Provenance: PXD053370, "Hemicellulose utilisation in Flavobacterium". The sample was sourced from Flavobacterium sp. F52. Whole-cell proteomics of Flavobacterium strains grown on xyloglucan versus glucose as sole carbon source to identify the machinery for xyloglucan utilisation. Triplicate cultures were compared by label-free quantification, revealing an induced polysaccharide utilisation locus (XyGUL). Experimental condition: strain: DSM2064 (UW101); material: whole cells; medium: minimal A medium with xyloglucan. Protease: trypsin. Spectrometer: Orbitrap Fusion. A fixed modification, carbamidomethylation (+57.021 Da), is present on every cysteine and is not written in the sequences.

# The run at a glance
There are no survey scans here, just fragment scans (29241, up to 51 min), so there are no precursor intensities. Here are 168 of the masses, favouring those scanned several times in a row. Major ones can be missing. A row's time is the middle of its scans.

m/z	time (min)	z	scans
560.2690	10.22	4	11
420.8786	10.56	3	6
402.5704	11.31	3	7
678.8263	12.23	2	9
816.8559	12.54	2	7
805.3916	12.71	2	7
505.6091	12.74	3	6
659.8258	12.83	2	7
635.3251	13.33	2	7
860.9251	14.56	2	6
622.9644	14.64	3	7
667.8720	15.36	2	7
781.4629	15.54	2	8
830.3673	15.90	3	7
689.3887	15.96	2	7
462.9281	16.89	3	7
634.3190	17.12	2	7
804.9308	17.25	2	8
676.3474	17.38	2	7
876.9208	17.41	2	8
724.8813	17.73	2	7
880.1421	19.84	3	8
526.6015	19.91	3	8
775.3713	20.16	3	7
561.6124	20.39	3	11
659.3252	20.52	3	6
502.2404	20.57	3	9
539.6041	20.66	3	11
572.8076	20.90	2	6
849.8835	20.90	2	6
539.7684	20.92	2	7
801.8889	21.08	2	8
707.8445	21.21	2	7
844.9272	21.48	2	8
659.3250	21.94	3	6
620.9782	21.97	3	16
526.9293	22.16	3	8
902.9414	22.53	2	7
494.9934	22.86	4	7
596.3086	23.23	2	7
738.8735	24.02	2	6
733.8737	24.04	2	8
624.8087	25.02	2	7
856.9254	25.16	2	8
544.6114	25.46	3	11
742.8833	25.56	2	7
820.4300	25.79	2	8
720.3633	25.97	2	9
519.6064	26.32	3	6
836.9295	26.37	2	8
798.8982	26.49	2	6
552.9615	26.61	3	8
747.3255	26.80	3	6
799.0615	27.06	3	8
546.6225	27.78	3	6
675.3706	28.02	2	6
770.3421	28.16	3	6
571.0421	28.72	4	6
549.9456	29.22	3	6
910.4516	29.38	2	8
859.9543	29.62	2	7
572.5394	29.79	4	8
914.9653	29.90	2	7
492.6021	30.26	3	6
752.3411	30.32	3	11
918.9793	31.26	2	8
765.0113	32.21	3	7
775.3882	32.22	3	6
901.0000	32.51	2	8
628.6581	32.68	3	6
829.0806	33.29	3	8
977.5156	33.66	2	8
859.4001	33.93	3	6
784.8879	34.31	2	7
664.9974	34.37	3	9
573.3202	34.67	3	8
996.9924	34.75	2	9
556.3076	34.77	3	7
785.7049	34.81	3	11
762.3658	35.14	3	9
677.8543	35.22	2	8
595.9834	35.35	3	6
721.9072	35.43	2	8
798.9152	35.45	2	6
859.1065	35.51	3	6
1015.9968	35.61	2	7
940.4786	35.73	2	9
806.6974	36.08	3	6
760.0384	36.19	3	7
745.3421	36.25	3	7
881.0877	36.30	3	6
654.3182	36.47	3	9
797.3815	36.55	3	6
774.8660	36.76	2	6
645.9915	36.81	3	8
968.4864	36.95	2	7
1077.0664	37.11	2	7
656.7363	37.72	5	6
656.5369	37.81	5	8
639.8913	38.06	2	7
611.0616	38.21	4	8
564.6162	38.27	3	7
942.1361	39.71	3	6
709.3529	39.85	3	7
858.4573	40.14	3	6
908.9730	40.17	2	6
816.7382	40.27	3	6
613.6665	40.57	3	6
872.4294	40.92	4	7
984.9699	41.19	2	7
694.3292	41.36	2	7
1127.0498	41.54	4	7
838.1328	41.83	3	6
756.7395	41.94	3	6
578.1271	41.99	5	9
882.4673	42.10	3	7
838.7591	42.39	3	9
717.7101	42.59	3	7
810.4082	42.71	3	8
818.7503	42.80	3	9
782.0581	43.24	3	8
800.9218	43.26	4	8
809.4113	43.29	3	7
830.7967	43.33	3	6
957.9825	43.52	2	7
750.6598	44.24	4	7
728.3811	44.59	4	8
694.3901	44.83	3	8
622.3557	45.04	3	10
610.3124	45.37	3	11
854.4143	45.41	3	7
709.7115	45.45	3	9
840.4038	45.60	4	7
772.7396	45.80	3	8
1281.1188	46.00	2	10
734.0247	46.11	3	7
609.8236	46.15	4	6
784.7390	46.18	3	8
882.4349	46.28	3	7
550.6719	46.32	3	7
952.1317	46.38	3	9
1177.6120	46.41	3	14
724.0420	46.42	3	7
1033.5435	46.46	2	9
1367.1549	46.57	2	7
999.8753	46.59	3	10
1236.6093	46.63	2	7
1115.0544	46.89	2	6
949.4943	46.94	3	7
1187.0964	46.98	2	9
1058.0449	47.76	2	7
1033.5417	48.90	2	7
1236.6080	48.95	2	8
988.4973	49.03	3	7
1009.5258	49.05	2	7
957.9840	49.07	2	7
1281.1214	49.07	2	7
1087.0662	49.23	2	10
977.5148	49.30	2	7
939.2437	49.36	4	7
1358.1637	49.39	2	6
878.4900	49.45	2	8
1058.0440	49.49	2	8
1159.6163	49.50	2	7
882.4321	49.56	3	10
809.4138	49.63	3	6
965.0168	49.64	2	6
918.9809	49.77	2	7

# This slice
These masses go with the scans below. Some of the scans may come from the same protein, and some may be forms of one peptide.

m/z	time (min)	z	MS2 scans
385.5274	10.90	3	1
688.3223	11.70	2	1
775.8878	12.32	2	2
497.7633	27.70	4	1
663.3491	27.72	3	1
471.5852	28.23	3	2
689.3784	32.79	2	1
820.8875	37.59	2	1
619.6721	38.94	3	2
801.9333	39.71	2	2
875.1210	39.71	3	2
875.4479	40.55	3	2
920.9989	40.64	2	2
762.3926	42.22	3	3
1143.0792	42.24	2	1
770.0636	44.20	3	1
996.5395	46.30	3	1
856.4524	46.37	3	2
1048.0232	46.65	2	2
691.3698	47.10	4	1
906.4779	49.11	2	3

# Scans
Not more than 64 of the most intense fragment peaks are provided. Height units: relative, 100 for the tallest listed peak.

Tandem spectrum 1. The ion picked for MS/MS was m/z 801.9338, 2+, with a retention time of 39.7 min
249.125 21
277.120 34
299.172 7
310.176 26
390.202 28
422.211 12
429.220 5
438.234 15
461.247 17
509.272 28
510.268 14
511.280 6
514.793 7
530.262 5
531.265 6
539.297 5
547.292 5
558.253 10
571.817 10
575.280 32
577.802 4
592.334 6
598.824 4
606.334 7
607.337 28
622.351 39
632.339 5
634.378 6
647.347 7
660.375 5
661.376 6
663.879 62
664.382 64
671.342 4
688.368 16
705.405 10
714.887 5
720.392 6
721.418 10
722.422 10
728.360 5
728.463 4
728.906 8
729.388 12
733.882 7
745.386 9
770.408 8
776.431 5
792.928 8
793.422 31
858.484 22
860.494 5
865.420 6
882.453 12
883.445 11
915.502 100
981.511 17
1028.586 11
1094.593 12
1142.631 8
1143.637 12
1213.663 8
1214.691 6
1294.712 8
Annotation: 249.125 (a2) | 277.120 (b2) | 299.172 (internal LAN) | 310.176 (y2) | 390.202 (b3) | 422.211 (internal NIGH) | 438.234 (y3) | 509.272 (y4) | 514.793 (y9^2+) | 539.297 (b10-NH3^2+) | 558.253 (b5-NH3) | 571.817 (y10^2+) | 575.280 (b5) | 598.824 (y11-NH3^2+) | 607.337 (y11^2+) | 622.351 (y5) | 647.347 (b12^2+) | 663.879 (y12^2+) | 664.382 (y12^2+ isotope) | 671.342 (b6-NH3) | 688.368 (b6) | 721.418 (y6) | 728.360 (b7-NH3) | 745.386 (b7) | 792.928 (precursor-H2O^2+) | 793.422 (precursor-NH3^2+) | 858.484 (y7) | 865.420 (b8-NH3) | 882.453 (b8) | 915.502 (y8) | 981.511 (b9) | 1028.586 (y9) | 1094.593 (b10) | 1142.631 (y10) | 1213.663 (y11)
Plausible peptides:
1. FELANIGHVIAQYK, almost certain

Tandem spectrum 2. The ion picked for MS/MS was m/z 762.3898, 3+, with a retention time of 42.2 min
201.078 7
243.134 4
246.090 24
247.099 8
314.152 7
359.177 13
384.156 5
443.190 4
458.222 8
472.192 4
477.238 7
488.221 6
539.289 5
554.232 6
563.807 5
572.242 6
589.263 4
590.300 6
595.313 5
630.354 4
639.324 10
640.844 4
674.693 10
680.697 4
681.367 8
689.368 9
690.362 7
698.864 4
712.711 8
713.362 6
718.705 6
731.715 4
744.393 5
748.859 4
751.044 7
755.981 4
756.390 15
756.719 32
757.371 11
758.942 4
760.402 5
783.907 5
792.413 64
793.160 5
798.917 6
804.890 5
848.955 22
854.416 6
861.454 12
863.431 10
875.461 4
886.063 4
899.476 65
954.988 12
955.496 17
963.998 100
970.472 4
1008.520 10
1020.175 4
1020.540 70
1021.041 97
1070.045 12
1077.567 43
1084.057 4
Annotation: 243.134 (internal IE) | 246.090 (b2) | 359.177 (b3) | 458.222 (internal NIET) | 477.238 (internal EVFT) | 488.221 (b4) | 572.242 (b5-NH3) | 589.263 (b5) | 639.324 (b11^2+) | 680.697 (y17^3+) | 689.368 (y5) | 756.390 (precursor-H2O^3+) | 756.719 (precursor-NH3^3+) | 760.402 (y6) | 783.907 (y13-NH3^2+) | 792.413 (y13^2+) | 798.917 (b14^2+) | 848.955 (y14^2+) | 854.416 (b15-NH3^2+) | 861.454 (y7) | 899.476 (y15^2+) | 954.988 (y16-H2O^2+) | 955.496 (y16-NH3^2+) | 963.998 (y16^2+) | 1008.520 (y8) | 1020.540 (y17^2+) | 1021.041 (y17^2+ isotope) | 1070.045 (b18^2+) | 1077.567 (y18^2+)
Plausible peptides:
1. MNIETIPHLEVFTAQVWEK, almost certain

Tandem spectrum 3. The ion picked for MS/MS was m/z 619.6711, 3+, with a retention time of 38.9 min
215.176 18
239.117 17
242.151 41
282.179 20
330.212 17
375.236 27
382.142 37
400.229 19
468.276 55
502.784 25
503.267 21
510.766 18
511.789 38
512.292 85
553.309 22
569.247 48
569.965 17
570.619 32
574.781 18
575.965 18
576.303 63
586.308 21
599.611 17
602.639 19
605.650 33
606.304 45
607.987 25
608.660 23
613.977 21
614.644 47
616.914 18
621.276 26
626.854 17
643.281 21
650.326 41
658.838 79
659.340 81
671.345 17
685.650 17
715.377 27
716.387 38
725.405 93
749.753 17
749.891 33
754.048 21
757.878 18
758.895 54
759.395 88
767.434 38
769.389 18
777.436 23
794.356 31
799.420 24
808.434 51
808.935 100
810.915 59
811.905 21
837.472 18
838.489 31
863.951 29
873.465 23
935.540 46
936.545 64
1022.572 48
Annotation: 242.151 (b2) | 375.236 (y3) | 382.142 (internal FM(+15.99)S) | 468.276 (y8^2+) | 502.784 (y9-H2O^2+) | 511.789 (y9^2+) | 512.292 (y4) | 576.303 (y10-H2O^2+) | 650.326 (y11-NH3^2+) | 658.838 (y11^2+) | 659.340 (y11^2+ isotope) | 715.377 (y12^2+) | 725.405 (y6) | 749.891 (y13-H2O^2+) | 758.895 (y13^2+) | 759.395 (y13^2+ isotope) | 799.420 (y14-H2O^2+) | 808.434 (y14^2+) | 808.935 (y14^2+ isotope) | 838.489 (y7) | 863.951 (y15-NH3^2+) | 935.540 (y8) | 1022.572 (y9)
Plausible peptides:
1. LQVSIFM(+15.99)SPINVHVTR, almost certain
From: Phosphatidylserine decarboxylase (NU08_3853, A0A444VTY4, Flavobacterium anhuiense)

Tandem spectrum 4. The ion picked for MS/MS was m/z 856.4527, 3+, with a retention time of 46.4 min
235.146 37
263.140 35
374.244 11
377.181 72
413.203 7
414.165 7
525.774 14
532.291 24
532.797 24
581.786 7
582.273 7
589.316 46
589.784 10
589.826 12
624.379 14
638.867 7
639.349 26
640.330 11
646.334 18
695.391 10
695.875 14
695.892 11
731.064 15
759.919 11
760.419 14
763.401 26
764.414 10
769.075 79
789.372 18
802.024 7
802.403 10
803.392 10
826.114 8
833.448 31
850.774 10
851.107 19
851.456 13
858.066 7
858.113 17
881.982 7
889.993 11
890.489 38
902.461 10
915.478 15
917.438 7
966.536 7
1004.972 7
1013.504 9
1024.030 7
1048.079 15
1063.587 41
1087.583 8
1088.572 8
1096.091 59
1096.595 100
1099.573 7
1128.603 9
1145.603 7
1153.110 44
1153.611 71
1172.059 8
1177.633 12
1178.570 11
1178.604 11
Annotation: 235.146 (a2) | 263.140 (b2) | 374.244 (y3) | 377.181 (b3) | 413.203 (internal PSDI) | 532.291 (y9^2+) | 532.797 (y9^2+ isotope) | 589.316 (y10^2+) | 624.379 (y5) | 695.391 (y12^2+) | 695.892 (y12^2+ isotope) | 731.064 (y19^3+) | 759.919 (y13^2+) | 760.419 (y13^2+ isotope) | 769.075 (y20^3+) | 789.372 (b7) | 833.448 (y14^2+) | 850.774 (precursor-NH3^3+) | 851.107 (precursor-NH3^3+ isotope) | 889.993 (y15^2+) | 902.461 (b8) | 966.536 (y8) | 1063.587 (y9) | 1087.583 (y19-NH3^2+) | 1088.572 (b19-H2O^2+) | 1096.091 (y19^2+) | 1096.595 (y19^2+ isotope) | 1153.110 (y20^2+) | 1153.611 (y20^2+ isotope) | 1177.633 (y10) | 1178.570 (b10)
Plausible peptides:
1. YVNPSDILFELVNPNDLHLNLK, almost certain

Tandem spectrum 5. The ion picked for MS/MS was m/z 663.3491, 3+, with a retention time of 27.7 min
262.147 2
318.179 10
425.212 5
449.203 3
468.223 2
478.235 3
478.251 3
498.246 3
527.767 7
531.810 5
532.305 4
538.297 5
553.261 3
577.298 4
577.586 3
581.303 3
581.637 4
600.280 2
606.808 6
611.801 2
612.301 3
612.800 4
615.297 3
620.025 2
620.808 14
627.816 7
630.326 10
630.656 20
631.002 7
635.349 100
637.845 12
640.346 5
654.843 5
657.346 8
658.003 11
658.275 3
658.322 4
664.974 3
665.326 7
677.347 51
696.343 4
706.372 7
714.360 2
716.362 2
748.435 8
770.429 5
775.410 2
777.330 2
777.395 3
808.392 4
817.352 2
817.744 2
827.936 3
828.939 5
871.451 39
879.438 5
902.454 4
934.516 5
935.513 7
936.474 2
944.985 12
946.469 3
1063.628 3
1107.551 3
Annotation: 262.147 (y2) | 318.179 (y5^2+) | 425.212 (y3) | 449.203 (b4) | 468.223 (internal SDKH) | 527.767 (b9^2+) | 531.810 (y8^2+) | 538.297 (y4) | 577.298 (b5) | 581.303 (y14^3+) | 581.637 (y14^3+ isotope) | 611.801 (b10-H2O^2+) | 612.301 (b10-NH3^2+) | 612.800 (b10-NH3^2+ isotope) | 620.808 (b10^2+) | 630.326 (y15^3+) | 630.656 (y15^3+ isotope) | 635.349 (y5) | 637.845 (y10^2+) | 640.346 (internal PDKWI) | 657.346 (precursor-H2O^3+) | 677.347 (b11^2+) | 696.343 (b6-H2O) | 706.372 (y11^2+) | 714.360 (b6) | 748.435 (y6) | 770.429 (y12^2+) | 827.936 (y13^2+) | 871.451 (y14^2+) | 934.516 (y7) | 936.474 (y15-NH3^2+) | 944.985 (y15^2+)
Plausible peptides:
1. VFSDKHPDKWIPLYSR, almost certain
From: Kynurenine 3-monooxygenase (kmo_1, A0AAC9D1W7, Flavobacterium anhuiense)

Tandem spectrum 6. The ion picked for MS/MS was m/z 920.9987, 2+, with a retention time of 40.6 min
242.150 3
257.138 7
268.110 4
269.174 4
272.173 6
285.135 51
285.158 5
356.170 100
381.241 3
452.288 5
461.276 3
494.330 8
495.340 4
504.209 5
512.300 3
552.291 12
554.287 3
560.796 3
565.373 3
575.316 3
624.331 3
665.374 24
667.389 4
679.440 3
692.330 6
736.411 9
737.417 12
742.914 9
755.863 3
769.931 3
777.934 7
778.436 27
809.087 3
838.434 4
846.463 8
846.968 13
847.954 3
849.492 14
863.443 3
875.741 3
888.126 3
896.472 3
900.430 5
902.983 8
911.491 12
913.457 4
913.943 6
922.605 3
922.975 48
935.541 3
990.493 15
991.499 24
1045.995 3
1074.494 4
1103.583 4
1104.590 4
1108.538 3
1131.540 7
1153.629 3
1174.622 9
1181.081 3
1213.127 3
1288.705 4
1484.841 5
Compared with scan 3, this peptide measures about 16.01 Da lighter. Shared peaks include scan 3's b2, y4 and y8.
Annotation: 242.150 (b2) | 512.300 (y4) | 935.541 (y8) | 1153.629 (y10)
Plausible peptides:
1. LQVSIFMSPINVHVTR, about even
From: Phosphatidylserine decarboxylase (NU08_3853, A0A444VTY4, Flavobacterium anhuiense), if the peptide is right
Probable co-eluting peptide: FHAPVIAIAGGLGSFEPR [z=2] - 272.173 (y2) | 285.135 (b2) | 356.170 (b3) | 552.291 (b5) | 665.374 (b6) | 736.411 (b7) | 849.492 (b8) | 1103.583 (y11) | 1174.622 (y12)

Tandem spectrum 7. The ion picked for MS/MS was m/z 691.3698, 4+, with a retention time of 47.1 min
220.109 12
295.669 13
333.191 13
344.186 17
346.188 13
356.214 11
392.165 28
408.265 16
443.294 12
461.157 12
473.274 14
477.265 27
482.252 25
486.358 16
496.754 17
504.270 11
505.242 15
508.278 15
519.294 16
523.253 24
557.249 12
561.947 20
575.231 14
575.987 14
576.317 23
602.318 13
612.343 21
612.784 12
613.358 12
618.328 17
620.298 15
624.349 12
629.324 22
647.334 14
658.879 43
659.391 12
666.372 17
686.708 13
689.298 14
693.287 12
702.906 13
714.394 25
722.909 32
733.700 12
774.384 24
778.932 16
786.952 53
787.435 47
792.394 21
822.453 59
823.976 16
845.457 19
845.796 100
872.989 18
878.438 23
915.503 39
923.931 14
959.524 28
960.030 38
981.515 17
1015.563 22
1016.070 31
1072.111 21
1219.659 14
Annotation: 333.191 (y2) | 392.165 (internal PYM) | 505.242 (internal IPYM) | 618.328 (internal PYMLI) | 658.879 (y11^2+) | 714.394 (y12-NH3^2+) | 722.909 (y12^2+) | 822.453 (y14^2+) | 845.457 (y22^3+) | 915.503 (y16^2+) | 1015.563 (y18^2+) | 1016.070 (y18^2+ isotope) | 1072.111 (y19^2+)
Plausible peptides:
1. DIPYMLISSVAQQGLTDLKDKLWK, highly likely

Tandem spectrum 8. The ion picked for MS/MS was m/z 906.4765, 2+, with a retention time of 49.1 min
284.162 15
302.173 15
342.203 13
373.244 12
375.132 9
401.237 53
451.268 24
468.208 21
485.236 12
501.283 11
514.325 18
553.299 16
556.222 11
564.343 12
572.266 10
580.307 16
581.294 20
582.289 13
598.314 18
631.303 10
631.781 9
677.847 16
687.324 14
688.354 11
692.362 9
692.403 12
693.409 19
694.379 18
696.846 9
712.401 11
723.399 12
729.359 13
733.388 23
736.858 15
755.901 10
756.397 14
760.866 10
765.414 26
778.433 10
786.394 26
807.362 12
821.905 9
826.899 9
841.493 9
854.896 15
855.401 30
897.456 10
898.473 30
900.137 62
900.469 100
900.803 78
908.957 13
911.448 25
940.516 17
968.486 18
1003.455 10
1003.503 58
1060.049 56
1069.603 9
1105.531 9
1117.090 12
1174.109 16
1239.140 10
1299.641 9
Annotation: 284.162 (b3-H2O) | 302.173 (b3) | 373.244 (a4) | 401.237 (b4) | 451.268 (y3) | 514.325 (b5) | 564.343 (y4) | 692.403 (y6) | 755.901 (y13^2+) | 756.397 (y13^2+ isotope) | 855.401 (b8-NH3) | 940.516 (y8)
Plausible peptides:
1. TTVVIENDTFGAILYR, highly likely
From: Phosphatidylserine decarboxylase (NU08_3853, A0A444VTY4, Flavobacterium anhuiense)

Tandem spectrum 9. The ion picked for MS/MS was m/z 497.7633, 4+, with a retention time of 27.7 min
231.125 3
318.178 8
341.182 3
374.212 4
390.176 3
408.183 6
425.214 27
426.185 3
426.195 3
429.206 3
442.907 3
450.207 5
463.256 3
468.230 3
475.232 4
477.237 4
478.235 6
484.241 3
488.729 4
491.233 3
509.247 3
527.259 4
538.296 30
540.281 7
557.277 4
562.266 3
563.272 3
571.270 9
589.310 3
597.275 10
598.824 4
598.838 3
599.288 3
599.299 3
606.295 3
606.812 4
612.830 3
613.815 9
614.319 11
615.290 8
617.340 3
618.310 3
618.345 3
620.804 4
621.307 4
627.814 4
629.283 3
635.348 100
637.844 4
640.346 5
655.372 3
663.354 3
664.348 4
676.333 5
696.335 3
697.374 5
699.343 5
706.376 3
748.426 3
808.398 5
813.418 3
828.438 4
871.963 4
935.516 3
Same neutral mass as scan 5, at another charge and at about the same time. The peaks in common include scan 5's b10^2+, y3, y4, y5, y5^2+, y6, y10^2+ and y11^2+.
Annotation: 318.178 (y5^2+) | 341.182 (internal PDK) | 408.183 (y3-NH3) | 425.214 (y3) | 527.259 (internal PDKW) | 538.296 (y4) | 617.340 (y5-H2O) | 620.804 (b10^2+) | 621.307 (b10^2+ isotope) | 635.348 (y5) | 637.844 (y10^2+) | 640.346 (internal PDKWI) | 696.335 (b6-H2O) | 697.374 (y11-H2O^2+) | 706.376 (y11^2+) | 748.426 (y6)
Plausible peptides:
1. VFSDKHPDKWIPLYSR, highly likely
From: Kynurenine 3-monooxygenase (kmo_1, A0AAC9D1W7, Flavobacterium anhuiense)

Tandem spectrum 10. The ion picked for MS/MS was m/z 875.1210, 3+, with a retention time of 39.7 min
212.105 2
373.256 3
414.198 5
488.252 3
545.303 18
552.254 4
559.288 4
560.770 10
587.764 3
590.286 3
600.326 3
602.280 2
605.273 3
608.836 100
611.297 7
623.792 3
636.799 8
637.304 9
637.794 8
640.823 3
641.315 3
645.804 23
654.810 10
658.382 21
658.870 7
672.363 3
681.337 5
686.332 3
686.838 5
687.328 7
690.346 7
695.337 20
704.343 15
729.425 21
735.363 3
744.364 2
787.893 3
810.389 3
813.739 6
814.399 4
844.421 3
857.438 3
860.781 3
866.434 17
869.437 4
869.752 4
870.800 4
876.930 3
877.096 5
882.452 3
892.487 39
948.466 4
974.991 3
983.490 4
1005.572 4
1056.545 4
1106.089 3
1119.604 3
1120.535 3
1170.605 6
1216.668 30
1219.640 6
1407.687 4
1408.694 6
Annotation: 212.105 (internal PN) | 373.256 (y3) | 414.198 (b4) | 488.252 (internal PNIY) | 545.303 (y5) | 552.254 (b10-NH3^2+) | 559.288 (internal PNIYA) | 560.770 (b10^2+) | 600.326 (y11-NH3^2+) | 608.836 (y11^2+) | 611.297 (b11^2+) | 645.804 (b12-H2O^2+) | 654.810 (b12^2+) | 658.382 (y6) | 695.337 (b13-H2O^2+) | 704.343 (b13^2+) | 729.425 (y7) | 744.364 (b14-NH3^2+) | 857.438 (b16-H2O^2+) | 866.434 (b16^2+) | 869.437 (precursor-NH3^3+) | 892.487 (y8) | 983.490 (b18^2+) | 1005.572 (y9) | 1119.604 (y10) | 1120.535 (b10) | 1216.668 (y11) | 1219.640 (y22^2+) | 1407.687 (b13) | 1408.694 (b13 isotope)
Plausible peptides:
1. GQVEVNDHLQTSVPNIYAIGDVVR, almost certain

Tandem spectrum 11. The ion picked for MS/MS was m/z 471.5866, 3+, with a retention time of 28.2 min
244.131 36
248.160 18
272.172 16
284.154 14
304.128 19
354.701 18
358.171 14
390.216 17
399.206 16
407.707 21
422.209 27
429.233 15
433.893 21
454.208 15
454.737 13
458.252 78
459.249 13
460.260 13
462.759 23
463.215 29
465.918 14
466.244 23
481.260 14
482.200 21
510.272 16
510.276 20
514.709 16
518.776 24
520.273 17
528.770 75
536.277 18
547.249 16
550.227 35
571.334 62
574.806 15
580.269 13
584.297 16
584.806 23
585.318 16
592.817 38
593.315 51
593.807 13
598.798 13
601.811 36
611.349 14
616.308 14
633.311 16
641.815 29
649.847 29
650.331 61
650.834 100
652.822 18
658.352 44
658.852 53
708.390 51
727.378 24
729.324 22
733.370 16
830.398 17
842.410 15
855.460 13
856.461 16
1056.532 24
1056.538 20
Annotation: 272.172 (y2) | 354.701 (y5^2+) | 358.171 (internal DKN) | 433.893 (y10^3+) | 458.252 (y3) | 528.770 (y8^2+) | 571.334 (y4) | 584.297 (y9-NH3^2+) | 592.817 (y9^2+) | 593.315 (y9^2+ isotope) | 641.815 (y10-NH3^2+) | 650.331 (y10^2+) | 708.390 (y5) | 842.410 (b7) | 855.460 (y6) | 1056.538 (y8)
Plausible peptides:
1. LDKNSFHIWPR, almost certain
From: Kynurenine 3-monooxygenase (kmo_1, A0AAC9D1W7, Flavobacterium anhuiense)

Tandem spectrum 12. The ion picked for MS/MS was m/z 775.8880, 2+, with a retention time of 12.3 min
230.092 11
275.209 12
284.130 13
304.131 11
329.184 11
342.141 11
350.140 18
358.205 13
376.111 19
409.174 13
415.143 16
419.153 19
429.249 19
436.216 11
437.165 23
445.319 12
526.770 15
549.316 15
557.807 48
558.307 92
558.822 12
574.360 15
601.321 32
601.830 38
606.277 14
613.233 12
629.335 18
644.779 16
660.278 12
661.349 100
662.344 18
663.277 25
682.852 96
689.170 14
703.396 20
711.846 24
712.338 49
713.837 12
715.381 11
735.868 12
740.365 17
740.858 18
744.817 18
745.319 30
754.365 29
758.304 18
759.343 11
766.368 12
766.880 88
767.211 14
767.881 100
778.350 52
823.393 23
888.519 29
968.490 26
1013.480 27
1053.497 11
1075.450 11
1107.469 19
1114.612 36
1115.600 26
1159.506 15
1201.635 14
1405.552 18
Annotation: 275.209 (y2) | 350.140 (b3) | 409.174 (a4) | 419.153 (b4-H2O) | 437.165 (b4) | 445.319 (y4) | 557.807 (y10^2+) | 574.360 (y5) | 601.321 (y11^2+) | 682.852 (y12^2+) | 703.396 (y6) | 740.365 (y13^2+) | 766.880 (precursor-H2O^2+) | 888.519 (y8) | 1114.612 (y10) | 1201.635 (y11)
Plausible peptides:
1. ADYSPEGKEEGLKK, almost certain

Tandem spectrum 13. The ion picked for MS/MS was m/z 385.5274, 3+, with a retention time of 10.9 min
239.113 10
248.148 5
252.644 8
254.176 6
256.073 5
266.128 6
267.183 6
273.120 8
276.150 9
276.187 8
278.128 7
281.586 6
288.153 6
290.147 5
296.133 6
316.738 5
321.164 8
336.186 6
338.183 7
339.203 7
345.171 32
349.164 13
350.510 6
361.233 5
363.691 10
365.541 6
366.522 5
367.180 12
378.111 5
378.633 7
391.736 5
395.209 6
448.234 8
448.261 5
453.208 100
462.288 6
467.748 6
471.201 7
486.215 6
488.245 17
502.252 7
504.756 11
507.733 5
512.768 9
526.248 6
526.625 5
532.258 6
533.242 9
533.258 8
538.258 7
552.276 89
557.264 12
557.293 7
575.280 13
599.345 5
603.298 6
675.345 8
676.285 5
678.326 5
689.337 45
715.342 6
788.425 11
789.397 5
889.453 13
Annotation: 239.113 (internal HT) | 266.128 (b3) | 273.120 (y2-NH3) | 290.147 (y2) | 296.133 (internal GHT) | 338.183 (internal HTV) | 345.171 (y5^2+) | 349.164 (b4-H2O) | 448.234 (b5-H2O) | 453.208 (y3) | 504.756 (y8-H2O^2+) | 533.258 (y9-H2O^2+) | 552.276 (y4) | 603.298 (b6) | 689.337 (y5) | 889.453 (y7)
Plausible peptides:
1. AGHTVHVYDR, almost certain
From: Kynurenine 3-monooxygenase (kmo_1, A0AAC9D1W7, Flavobacterium anhuiense)

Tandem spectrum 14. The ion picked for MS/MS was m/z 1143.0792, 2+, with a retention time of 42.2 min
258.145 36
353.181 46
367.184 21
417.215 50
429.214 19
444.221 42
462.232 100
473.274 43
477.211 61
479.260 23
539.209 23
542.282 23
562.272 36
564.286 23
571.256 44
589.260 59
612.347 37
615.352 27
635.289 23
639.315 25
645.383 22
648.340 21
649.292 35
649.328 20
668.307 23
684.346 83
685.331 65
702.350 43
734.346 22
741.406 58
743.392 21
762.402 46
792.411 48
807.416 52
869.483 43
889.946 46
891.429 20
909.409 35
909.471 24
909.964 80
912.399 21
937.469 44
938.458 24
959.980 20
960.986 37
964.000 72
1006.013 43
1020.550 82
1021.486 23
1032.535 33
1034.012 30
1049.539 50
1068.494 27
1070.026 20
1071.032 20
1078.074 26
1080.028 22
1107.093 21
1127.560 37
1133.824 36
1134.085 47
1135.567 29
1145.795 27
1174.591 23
Same neutral mass as scan 2, in a different charge state and at about the same time. Recurring here: that scan's b5, b18^2+, y13^2+, y16^2+ and y17^2+.
Annotation: 258.145 (y2-H2O) | 444.221 (y3-H2O) | 462.232 (y3) | 479.260 (internal HLEV) | 571.256 (b5-H2O) | 589.260 (b5) | 684.346 (b6-H2O) | 702.350 (b6) | 792.411 (y13^2+) | 964.000 (y16^2+) | 1020.550 (y17^2+) | 1049.539 (b9) | 1070.026 (b18^2+) | 1134.085 (precursor-H2O^2+)
Plausible peptides:
1. MNIETIPHLEVFTAQVWEK, highly likely

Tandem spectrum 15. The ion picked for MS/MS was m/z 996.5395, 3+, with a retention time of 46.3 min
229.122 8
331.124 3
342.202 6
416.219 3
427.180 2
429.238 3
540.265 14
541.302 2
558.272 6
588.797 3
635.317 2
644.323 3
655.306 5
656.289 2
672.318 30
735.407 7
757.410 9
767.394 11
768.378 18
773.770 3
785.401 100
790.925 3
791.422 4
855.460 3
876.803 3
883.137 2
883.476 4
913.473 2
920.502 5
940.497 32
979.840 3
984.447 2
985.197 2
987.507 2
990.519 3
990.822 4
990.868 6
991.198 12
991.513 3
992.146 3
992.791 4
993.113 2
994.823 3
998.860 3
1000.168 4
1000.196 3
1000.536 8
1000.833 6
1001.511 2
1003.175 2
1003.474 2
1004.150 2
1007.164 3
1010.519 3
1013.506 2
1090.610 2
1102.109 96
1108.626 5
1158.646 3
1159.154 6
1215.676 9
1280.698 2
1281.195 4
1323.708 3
Annotation: 229.122 (b2) | 331.124 (internal SEN) | 342.202 (b3) | 429.238 (b4) | 540.265 (b5-H2O) | 558.272 (b5) | 644.323 (a6) | 672.318 (b6) | 757.410 (a7) | 767.394 (b7-H2O) | 768.378 (b7-NH3) | 785.401 (b7) | 790.925 (y13^2+) | 791.422 (y13^2+ isotope) | 855.460 (y14^2+) | 920.502 (y24^3+) | 940.497 (y16^2+) | 990.868 (precursor-NH3^3+) | 991.198 (precursor-NH3^3+ isotope) | 1090.610 (b10-H2O) | 1102.109 (y19^2+) | 1108.626 (b10) | 1158.646 (y20^2+) | 1159.154 (y20^2+ isotope) | 1215.676 (y21^2+) | 1323.708 (y23^2+)
Plausible peptides:
1. DLISENIPLIGIEPSAILTFRDEYLR, highly likely

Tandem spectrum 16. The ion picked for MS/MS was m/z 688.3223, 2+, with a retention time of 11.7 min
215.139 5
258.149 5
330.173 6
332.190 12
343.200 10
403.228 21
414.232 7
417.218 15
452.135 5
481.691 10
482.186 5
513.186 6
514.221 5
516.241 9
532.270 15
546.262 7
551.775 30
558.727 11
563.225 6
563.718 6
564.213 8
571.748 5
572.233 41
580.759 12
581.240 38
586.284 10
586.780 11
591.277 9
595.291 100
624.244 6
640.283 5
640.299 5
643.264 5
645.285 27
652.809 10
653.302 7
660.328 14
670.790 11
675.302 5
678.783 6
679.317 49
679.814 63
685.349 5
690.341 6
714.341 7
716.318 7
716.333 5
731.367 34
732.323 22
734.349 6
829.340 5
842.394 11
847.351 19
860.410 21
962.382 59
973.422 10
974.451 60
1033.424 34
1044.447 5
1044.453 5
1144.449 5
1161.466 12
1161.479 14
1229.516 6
Annotation: nothing assigned
Plausible peptides: no reliable match

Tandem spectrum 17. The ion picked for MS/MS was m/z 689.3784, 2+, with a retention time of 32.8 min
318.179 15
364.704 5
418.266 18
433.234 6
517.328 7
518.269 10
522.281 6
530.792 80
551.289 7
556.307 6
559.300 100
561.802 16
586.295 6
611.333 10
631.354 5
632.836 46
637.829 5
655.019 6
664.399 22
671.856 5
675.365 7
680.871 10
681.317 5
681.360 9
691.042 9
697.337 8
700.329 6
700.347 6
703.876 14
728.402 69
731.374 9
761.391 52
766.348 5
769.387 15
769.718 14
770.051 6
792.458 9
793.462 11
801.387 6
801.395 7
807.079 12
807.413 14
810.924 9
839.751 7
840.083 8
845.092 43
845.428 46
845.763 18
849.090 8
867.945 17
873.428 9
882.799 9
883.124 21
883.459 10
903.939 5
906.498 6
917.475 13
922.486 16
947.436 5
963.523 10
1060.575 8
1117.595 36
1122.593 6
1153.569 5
Annotation: 318.179 (b3) | 418.266 (y4) | 517.328 (y5) | 522.281 (y10-NH3^2+) | 530.792 (y10^2+) | 559.300 (y11^2+) | 586.295 (b6) | 632.836 (y12^2+) | 664.399 (y6) | 680.871 (precursor-NH3^2+) | 792.458 (y7) | 906.498 (y8) | 963.523 (y9) | 1060.575 (y10) | 1117.595 (y11)
Plausible peptides:
1. IFGPGNQFVTVAK, almost certain
From: Histidinol dehydrogenase (hisD, A0ABY0LNH4, Flavobacterium anhuiense)

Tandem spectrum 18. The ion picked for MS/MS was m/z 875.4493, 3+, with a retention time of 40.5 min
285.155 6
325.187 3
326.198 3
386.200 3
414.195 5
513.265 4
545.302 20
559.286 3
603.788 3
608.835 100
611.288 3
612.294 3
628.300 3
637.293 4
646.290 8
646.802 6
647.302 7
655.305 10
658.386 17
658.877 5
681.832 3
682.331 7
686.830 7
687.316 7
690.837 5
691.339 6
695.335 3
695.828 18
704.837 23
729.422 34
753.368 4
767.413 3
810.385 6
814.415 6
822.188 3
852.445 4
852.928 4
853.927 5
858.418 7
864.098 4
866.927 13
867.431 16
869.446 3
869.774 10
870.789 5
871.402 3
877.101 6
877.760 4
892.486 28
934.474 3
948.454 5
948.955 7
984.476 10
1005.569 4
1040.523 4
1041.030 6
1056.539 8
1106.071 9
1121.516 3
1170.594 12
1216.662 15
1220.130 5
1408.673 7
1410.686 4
Against scan 10, the neutral mass is about 0.98 Da heavier. Recurring here: that scan's b4, y5, y6, y7, y8, y9, y11 and y11^2+. Shifted by that mass, divided by the ion's charge: that scan's b10 to 1121.516, b12^2+ to 655.305, b13 to 1408.673, b13^2+ to 704.837, b16^2+ to 866.927.
Annotation: 285.155 (b3) | 325.187 (internal PNI) | 386.200 (a4) | 414.195 (b4) | 513.265 (b5) | 545.302 (y5) | 559.286 (internal PNIYA) | 608.835 (y11^2+) | 628.300 (b6) | 646.290 (b12-H2O^2+) | 655.305 (b12^2+) | 658.386 (y6) | 695.828 (b13-H2O^2+) | 704.837 (b13^2+) | 729.422 (y7) | 753.368 (b14^2+) | 810.385 (b15^2+) | 858.418 (b16-NH3^2+) | 866.927 (b16^2+) | 867.431 (b16^2+ isotope) | 869.446 (precursor-H2O^3+) | 869.774 (precursor-NH3^3+) | 892.486 (y8) | 948.454 (b17^2+) | 948.955 (b17^2+ isotope) | 1005.569 (y9) | 1040.523 (b19^2+) | 1041.030 (b19^2+ isotope) | 1056.539 (y19^2+) | 1106.071 (y20^2+) | 1121.516 (b10) | 1170.594 (y21^2+) | 1216.662 (y11) | 1220.130 (y22^2+) | 1408.673 (b13)
Plausible peptides:
1. GQVEVN(+0.98)DHLQTSVPNIYAIGDVVR, highly likely
2. GQVEVNDHLQ(+0.98)TSVPNIYAIGDVVR, less likely
Positional isomers that this scan does not fully resolve.

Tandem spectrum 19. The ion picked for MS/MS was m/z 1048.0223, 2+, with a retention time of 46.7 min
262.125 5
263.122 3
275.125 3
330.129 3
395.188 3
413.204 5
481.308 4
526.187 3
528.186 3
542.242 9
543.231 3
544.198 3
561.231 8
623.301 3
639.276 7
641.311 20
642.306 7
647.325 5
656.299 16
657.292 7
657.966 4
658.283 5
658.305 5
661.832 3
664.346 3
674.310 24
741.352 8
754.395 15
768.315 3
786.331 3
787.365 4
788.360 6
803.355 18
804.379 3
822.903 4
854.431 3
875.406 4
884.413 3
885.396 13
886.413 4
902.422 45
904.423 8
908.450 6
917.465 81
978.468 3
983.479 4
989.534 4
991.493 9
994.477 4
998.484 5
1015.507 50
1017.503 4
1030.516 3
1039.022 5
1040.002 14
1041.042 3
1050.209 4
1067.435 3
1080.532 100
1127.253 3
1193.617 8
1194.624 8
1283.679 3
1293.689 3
Annotation: 413.204 (internal PDSI) | 542.242 (internal PDSIE) | 544.198 (b5-NH3) | 561.231 (b5) | 641.311 (internal PDSIEV) | 656.299 (b6-H2O) | 657.292 (b6-NH3) | 674.310 (b6) | 741.352 (y6) | 786.331 (b7-NH3) | 803.355 (b7) | 854.431 (y7) | 884.413 (b8-H2O) | 885.396 (b8-NH3) | 902.422 (b8) | 908.450 (y16-H2O^2+) | 917.465 (y16^2+) | 983.479 (y8) | 998.484 (b9-NH3) | 1015.507 (b9) | 1039.022 (precursor-H2O^2+) | 1080.532 (y9) | 1193.617 (y10) | 1194.624 (y10 isotope)
Plausible peptides:
1. NFPDSIEVIPELANDFFK, almost certain
From: Kynurenine 3-monooxygenase (kmo_1, A0AAC9D1W7, Flavobacterium anhuiense)

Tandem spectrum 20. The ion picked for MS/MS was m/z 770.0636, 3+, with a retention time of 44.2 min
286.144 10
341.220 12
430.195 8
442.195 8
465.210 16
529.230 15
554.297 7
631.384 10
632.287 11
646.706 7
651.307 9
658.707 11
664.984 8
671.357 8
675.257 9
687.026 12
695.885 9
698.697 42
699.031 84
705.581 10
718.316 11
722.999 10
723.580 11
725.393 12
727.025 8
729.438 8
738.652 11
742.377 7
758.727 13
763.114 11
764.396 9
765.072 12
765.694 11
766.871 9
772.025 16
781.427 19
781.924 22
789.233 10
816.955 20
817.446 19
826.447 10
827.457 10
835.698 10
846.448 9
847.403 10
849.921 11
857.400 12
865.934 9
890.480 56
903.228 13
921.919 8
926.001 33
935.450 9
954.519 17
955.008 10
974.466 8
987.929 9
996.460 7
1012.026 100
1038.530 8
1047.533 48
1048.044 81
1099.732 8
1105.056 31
Annotation: 286.144 (b3) | 529.230 (b6) | 698.697 (y19^3+) | 699.031 (y19^3+ isotope) | 764.396 (precursor-NH3^3+) | 781.427 (y13^2+) | 781.924 (y13^2+ isotope) | 816.955 (y14^2+) | 890.480 (y15^2+) | 926.001 (y16^2+) | 954.519 (y17^2+) | 974.466 (b10) | 1012.026 (y18^2+) | 1038.530 (y19-H2O^2+) | 1047.533 (y19^2+) | 1048.044 (y19^2+ isotope) | 1105.056 (y20^2+)
Plausible peptides:
1. VDAN(+0.98)GAFALNEALDKLNQLYK, highly likely

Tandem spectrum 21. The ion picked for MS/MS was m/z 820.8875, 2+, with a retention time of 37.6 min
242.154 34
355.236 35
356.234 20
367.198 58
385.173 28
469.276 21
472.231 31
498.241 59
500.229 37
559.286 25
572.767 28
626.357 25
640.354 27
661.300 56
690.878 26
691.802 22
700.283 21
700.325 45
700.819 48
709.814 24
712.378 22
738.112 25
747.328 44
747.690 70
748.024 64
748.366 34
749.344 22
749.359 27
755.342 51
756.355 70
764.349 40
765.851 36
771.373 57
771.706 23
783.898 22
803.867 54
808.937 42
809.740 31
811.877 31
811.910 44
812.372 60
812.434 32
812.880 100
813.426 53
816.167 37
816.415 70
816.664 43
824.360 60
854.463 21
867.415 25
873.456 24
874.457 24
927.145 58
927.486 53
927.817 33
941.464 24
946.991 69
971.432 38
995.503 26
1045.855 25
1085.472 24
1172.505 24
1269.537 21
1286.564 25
Annotation: 242.154 (b2) | 355.236 (b3) | 367.198 (y3) | 469.276 (b4) | 498.241 (y4) | 661.300 (y5) | 691.802 (y11-NH3^2+) | 700.325 (y11^2+) | 755.342 (y12-H2O^2+) | 764.349 (y12^2+) | 811.877 (precursor-H2O^2+) | 812.372 (precursor-NH3^2+) | 812.880 (precursor-NH3^2+ isotope) | 824.360 (y6) | 971.432 (y7) | 1085.472 (y8) | 1172.505 (y9) | 1269.537 (y10-NH3) | 1286.564 (y10)
Plausible peptides:
1. IQLNSNFYYMGYK, almost certain

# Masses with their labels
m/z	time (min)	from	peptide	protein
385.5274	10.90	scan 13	AGHTVHVYDR	Kynurenine 3-monooxygenase (A0AAC9D1W7)
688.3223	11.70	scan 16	not assigned	-
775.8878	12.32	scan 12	ADYSPEGKEEGLKK	-
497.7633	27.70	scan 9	VFSDKHPDKWIPLYSR	Kynurenine 3-monooxygenase (A0AAC9D1W7)
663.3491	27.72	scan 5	VFSDKHPDKWIPLYSR	Kynurenine 3-monooxygenase (A0AAC9D1W7)
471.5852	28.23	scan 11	LDKNSFHIWPR	Kynurenine 3-monooxygenase (A0AAC9D1W7)
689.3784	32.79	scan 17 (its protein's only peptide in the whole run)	IFGPGNQFVTVAK	hisD (rests on one peptide)
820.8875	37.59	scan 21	IQLNSNFYYMGYK	-
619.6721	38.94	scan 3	LQVSIFM(+15.99)SPINVHVTR	Phosphatidylserine decarboxylase (A0A444VTY4)
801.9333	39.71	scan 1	FELANIGHVIAQYK	-
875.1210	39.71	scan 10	GQVEVNDHLQTSVPNIYAIGDVVR	-
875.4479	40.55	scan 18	GQVEVN(+0.98)DHLQTSVPNIYAIGDVVR (site uncertain)	-
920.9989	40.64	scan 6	LQVSIFMSPINVHVTR (uncertain)	Phosphatidylserine decarboxylase (A0A444VTY4), if the peptide is right
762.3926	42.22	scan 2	MNIETIPHLEVFTAQVWEK	-
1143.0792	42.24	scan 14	MNIETIPHLEVFTAQVWEK	-
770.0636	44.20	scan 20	VDAN(+0.98)GAFALNEALDKLNQLYK	-
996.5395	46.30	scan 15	DLISENIPLIGIEPSAILTFRDEYLR	-
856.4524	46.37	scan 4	YVNPSDILFELVNPNDLHLNLK	-
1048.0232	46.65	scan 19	NFPDSIEVIPELANDFFK	Kynurenine 3-monooxygenase (A0AAC9D1W7)
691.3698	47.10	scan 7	DIPYMLISSVAQQGLTDLKDKLWK	-
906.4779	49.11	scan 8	TTVVIENDTFGAILYR	Phosphatidylserine decarboxylase (A0A444VTY4)

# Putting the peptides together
- Scans 3 and 8: 2 peptides of Phosphatidylserine decarboxylase (NU08_3853, A0A444VTY4, Flavobacterium anhuiense). These scans cover residues 91-106 and 138-153 of its 217 residues. Scan 6 may belong here too.
- Scans 5, 9, 11, 13 and 19: 4 peptides of Kynurenine 3-monooxygenase (kmo_1, A0AAC9D1W7, Flavobacterium anhuiense). These scans cover residues 26-35, 203-213, 258-275 and 381-396 of its 447 residues.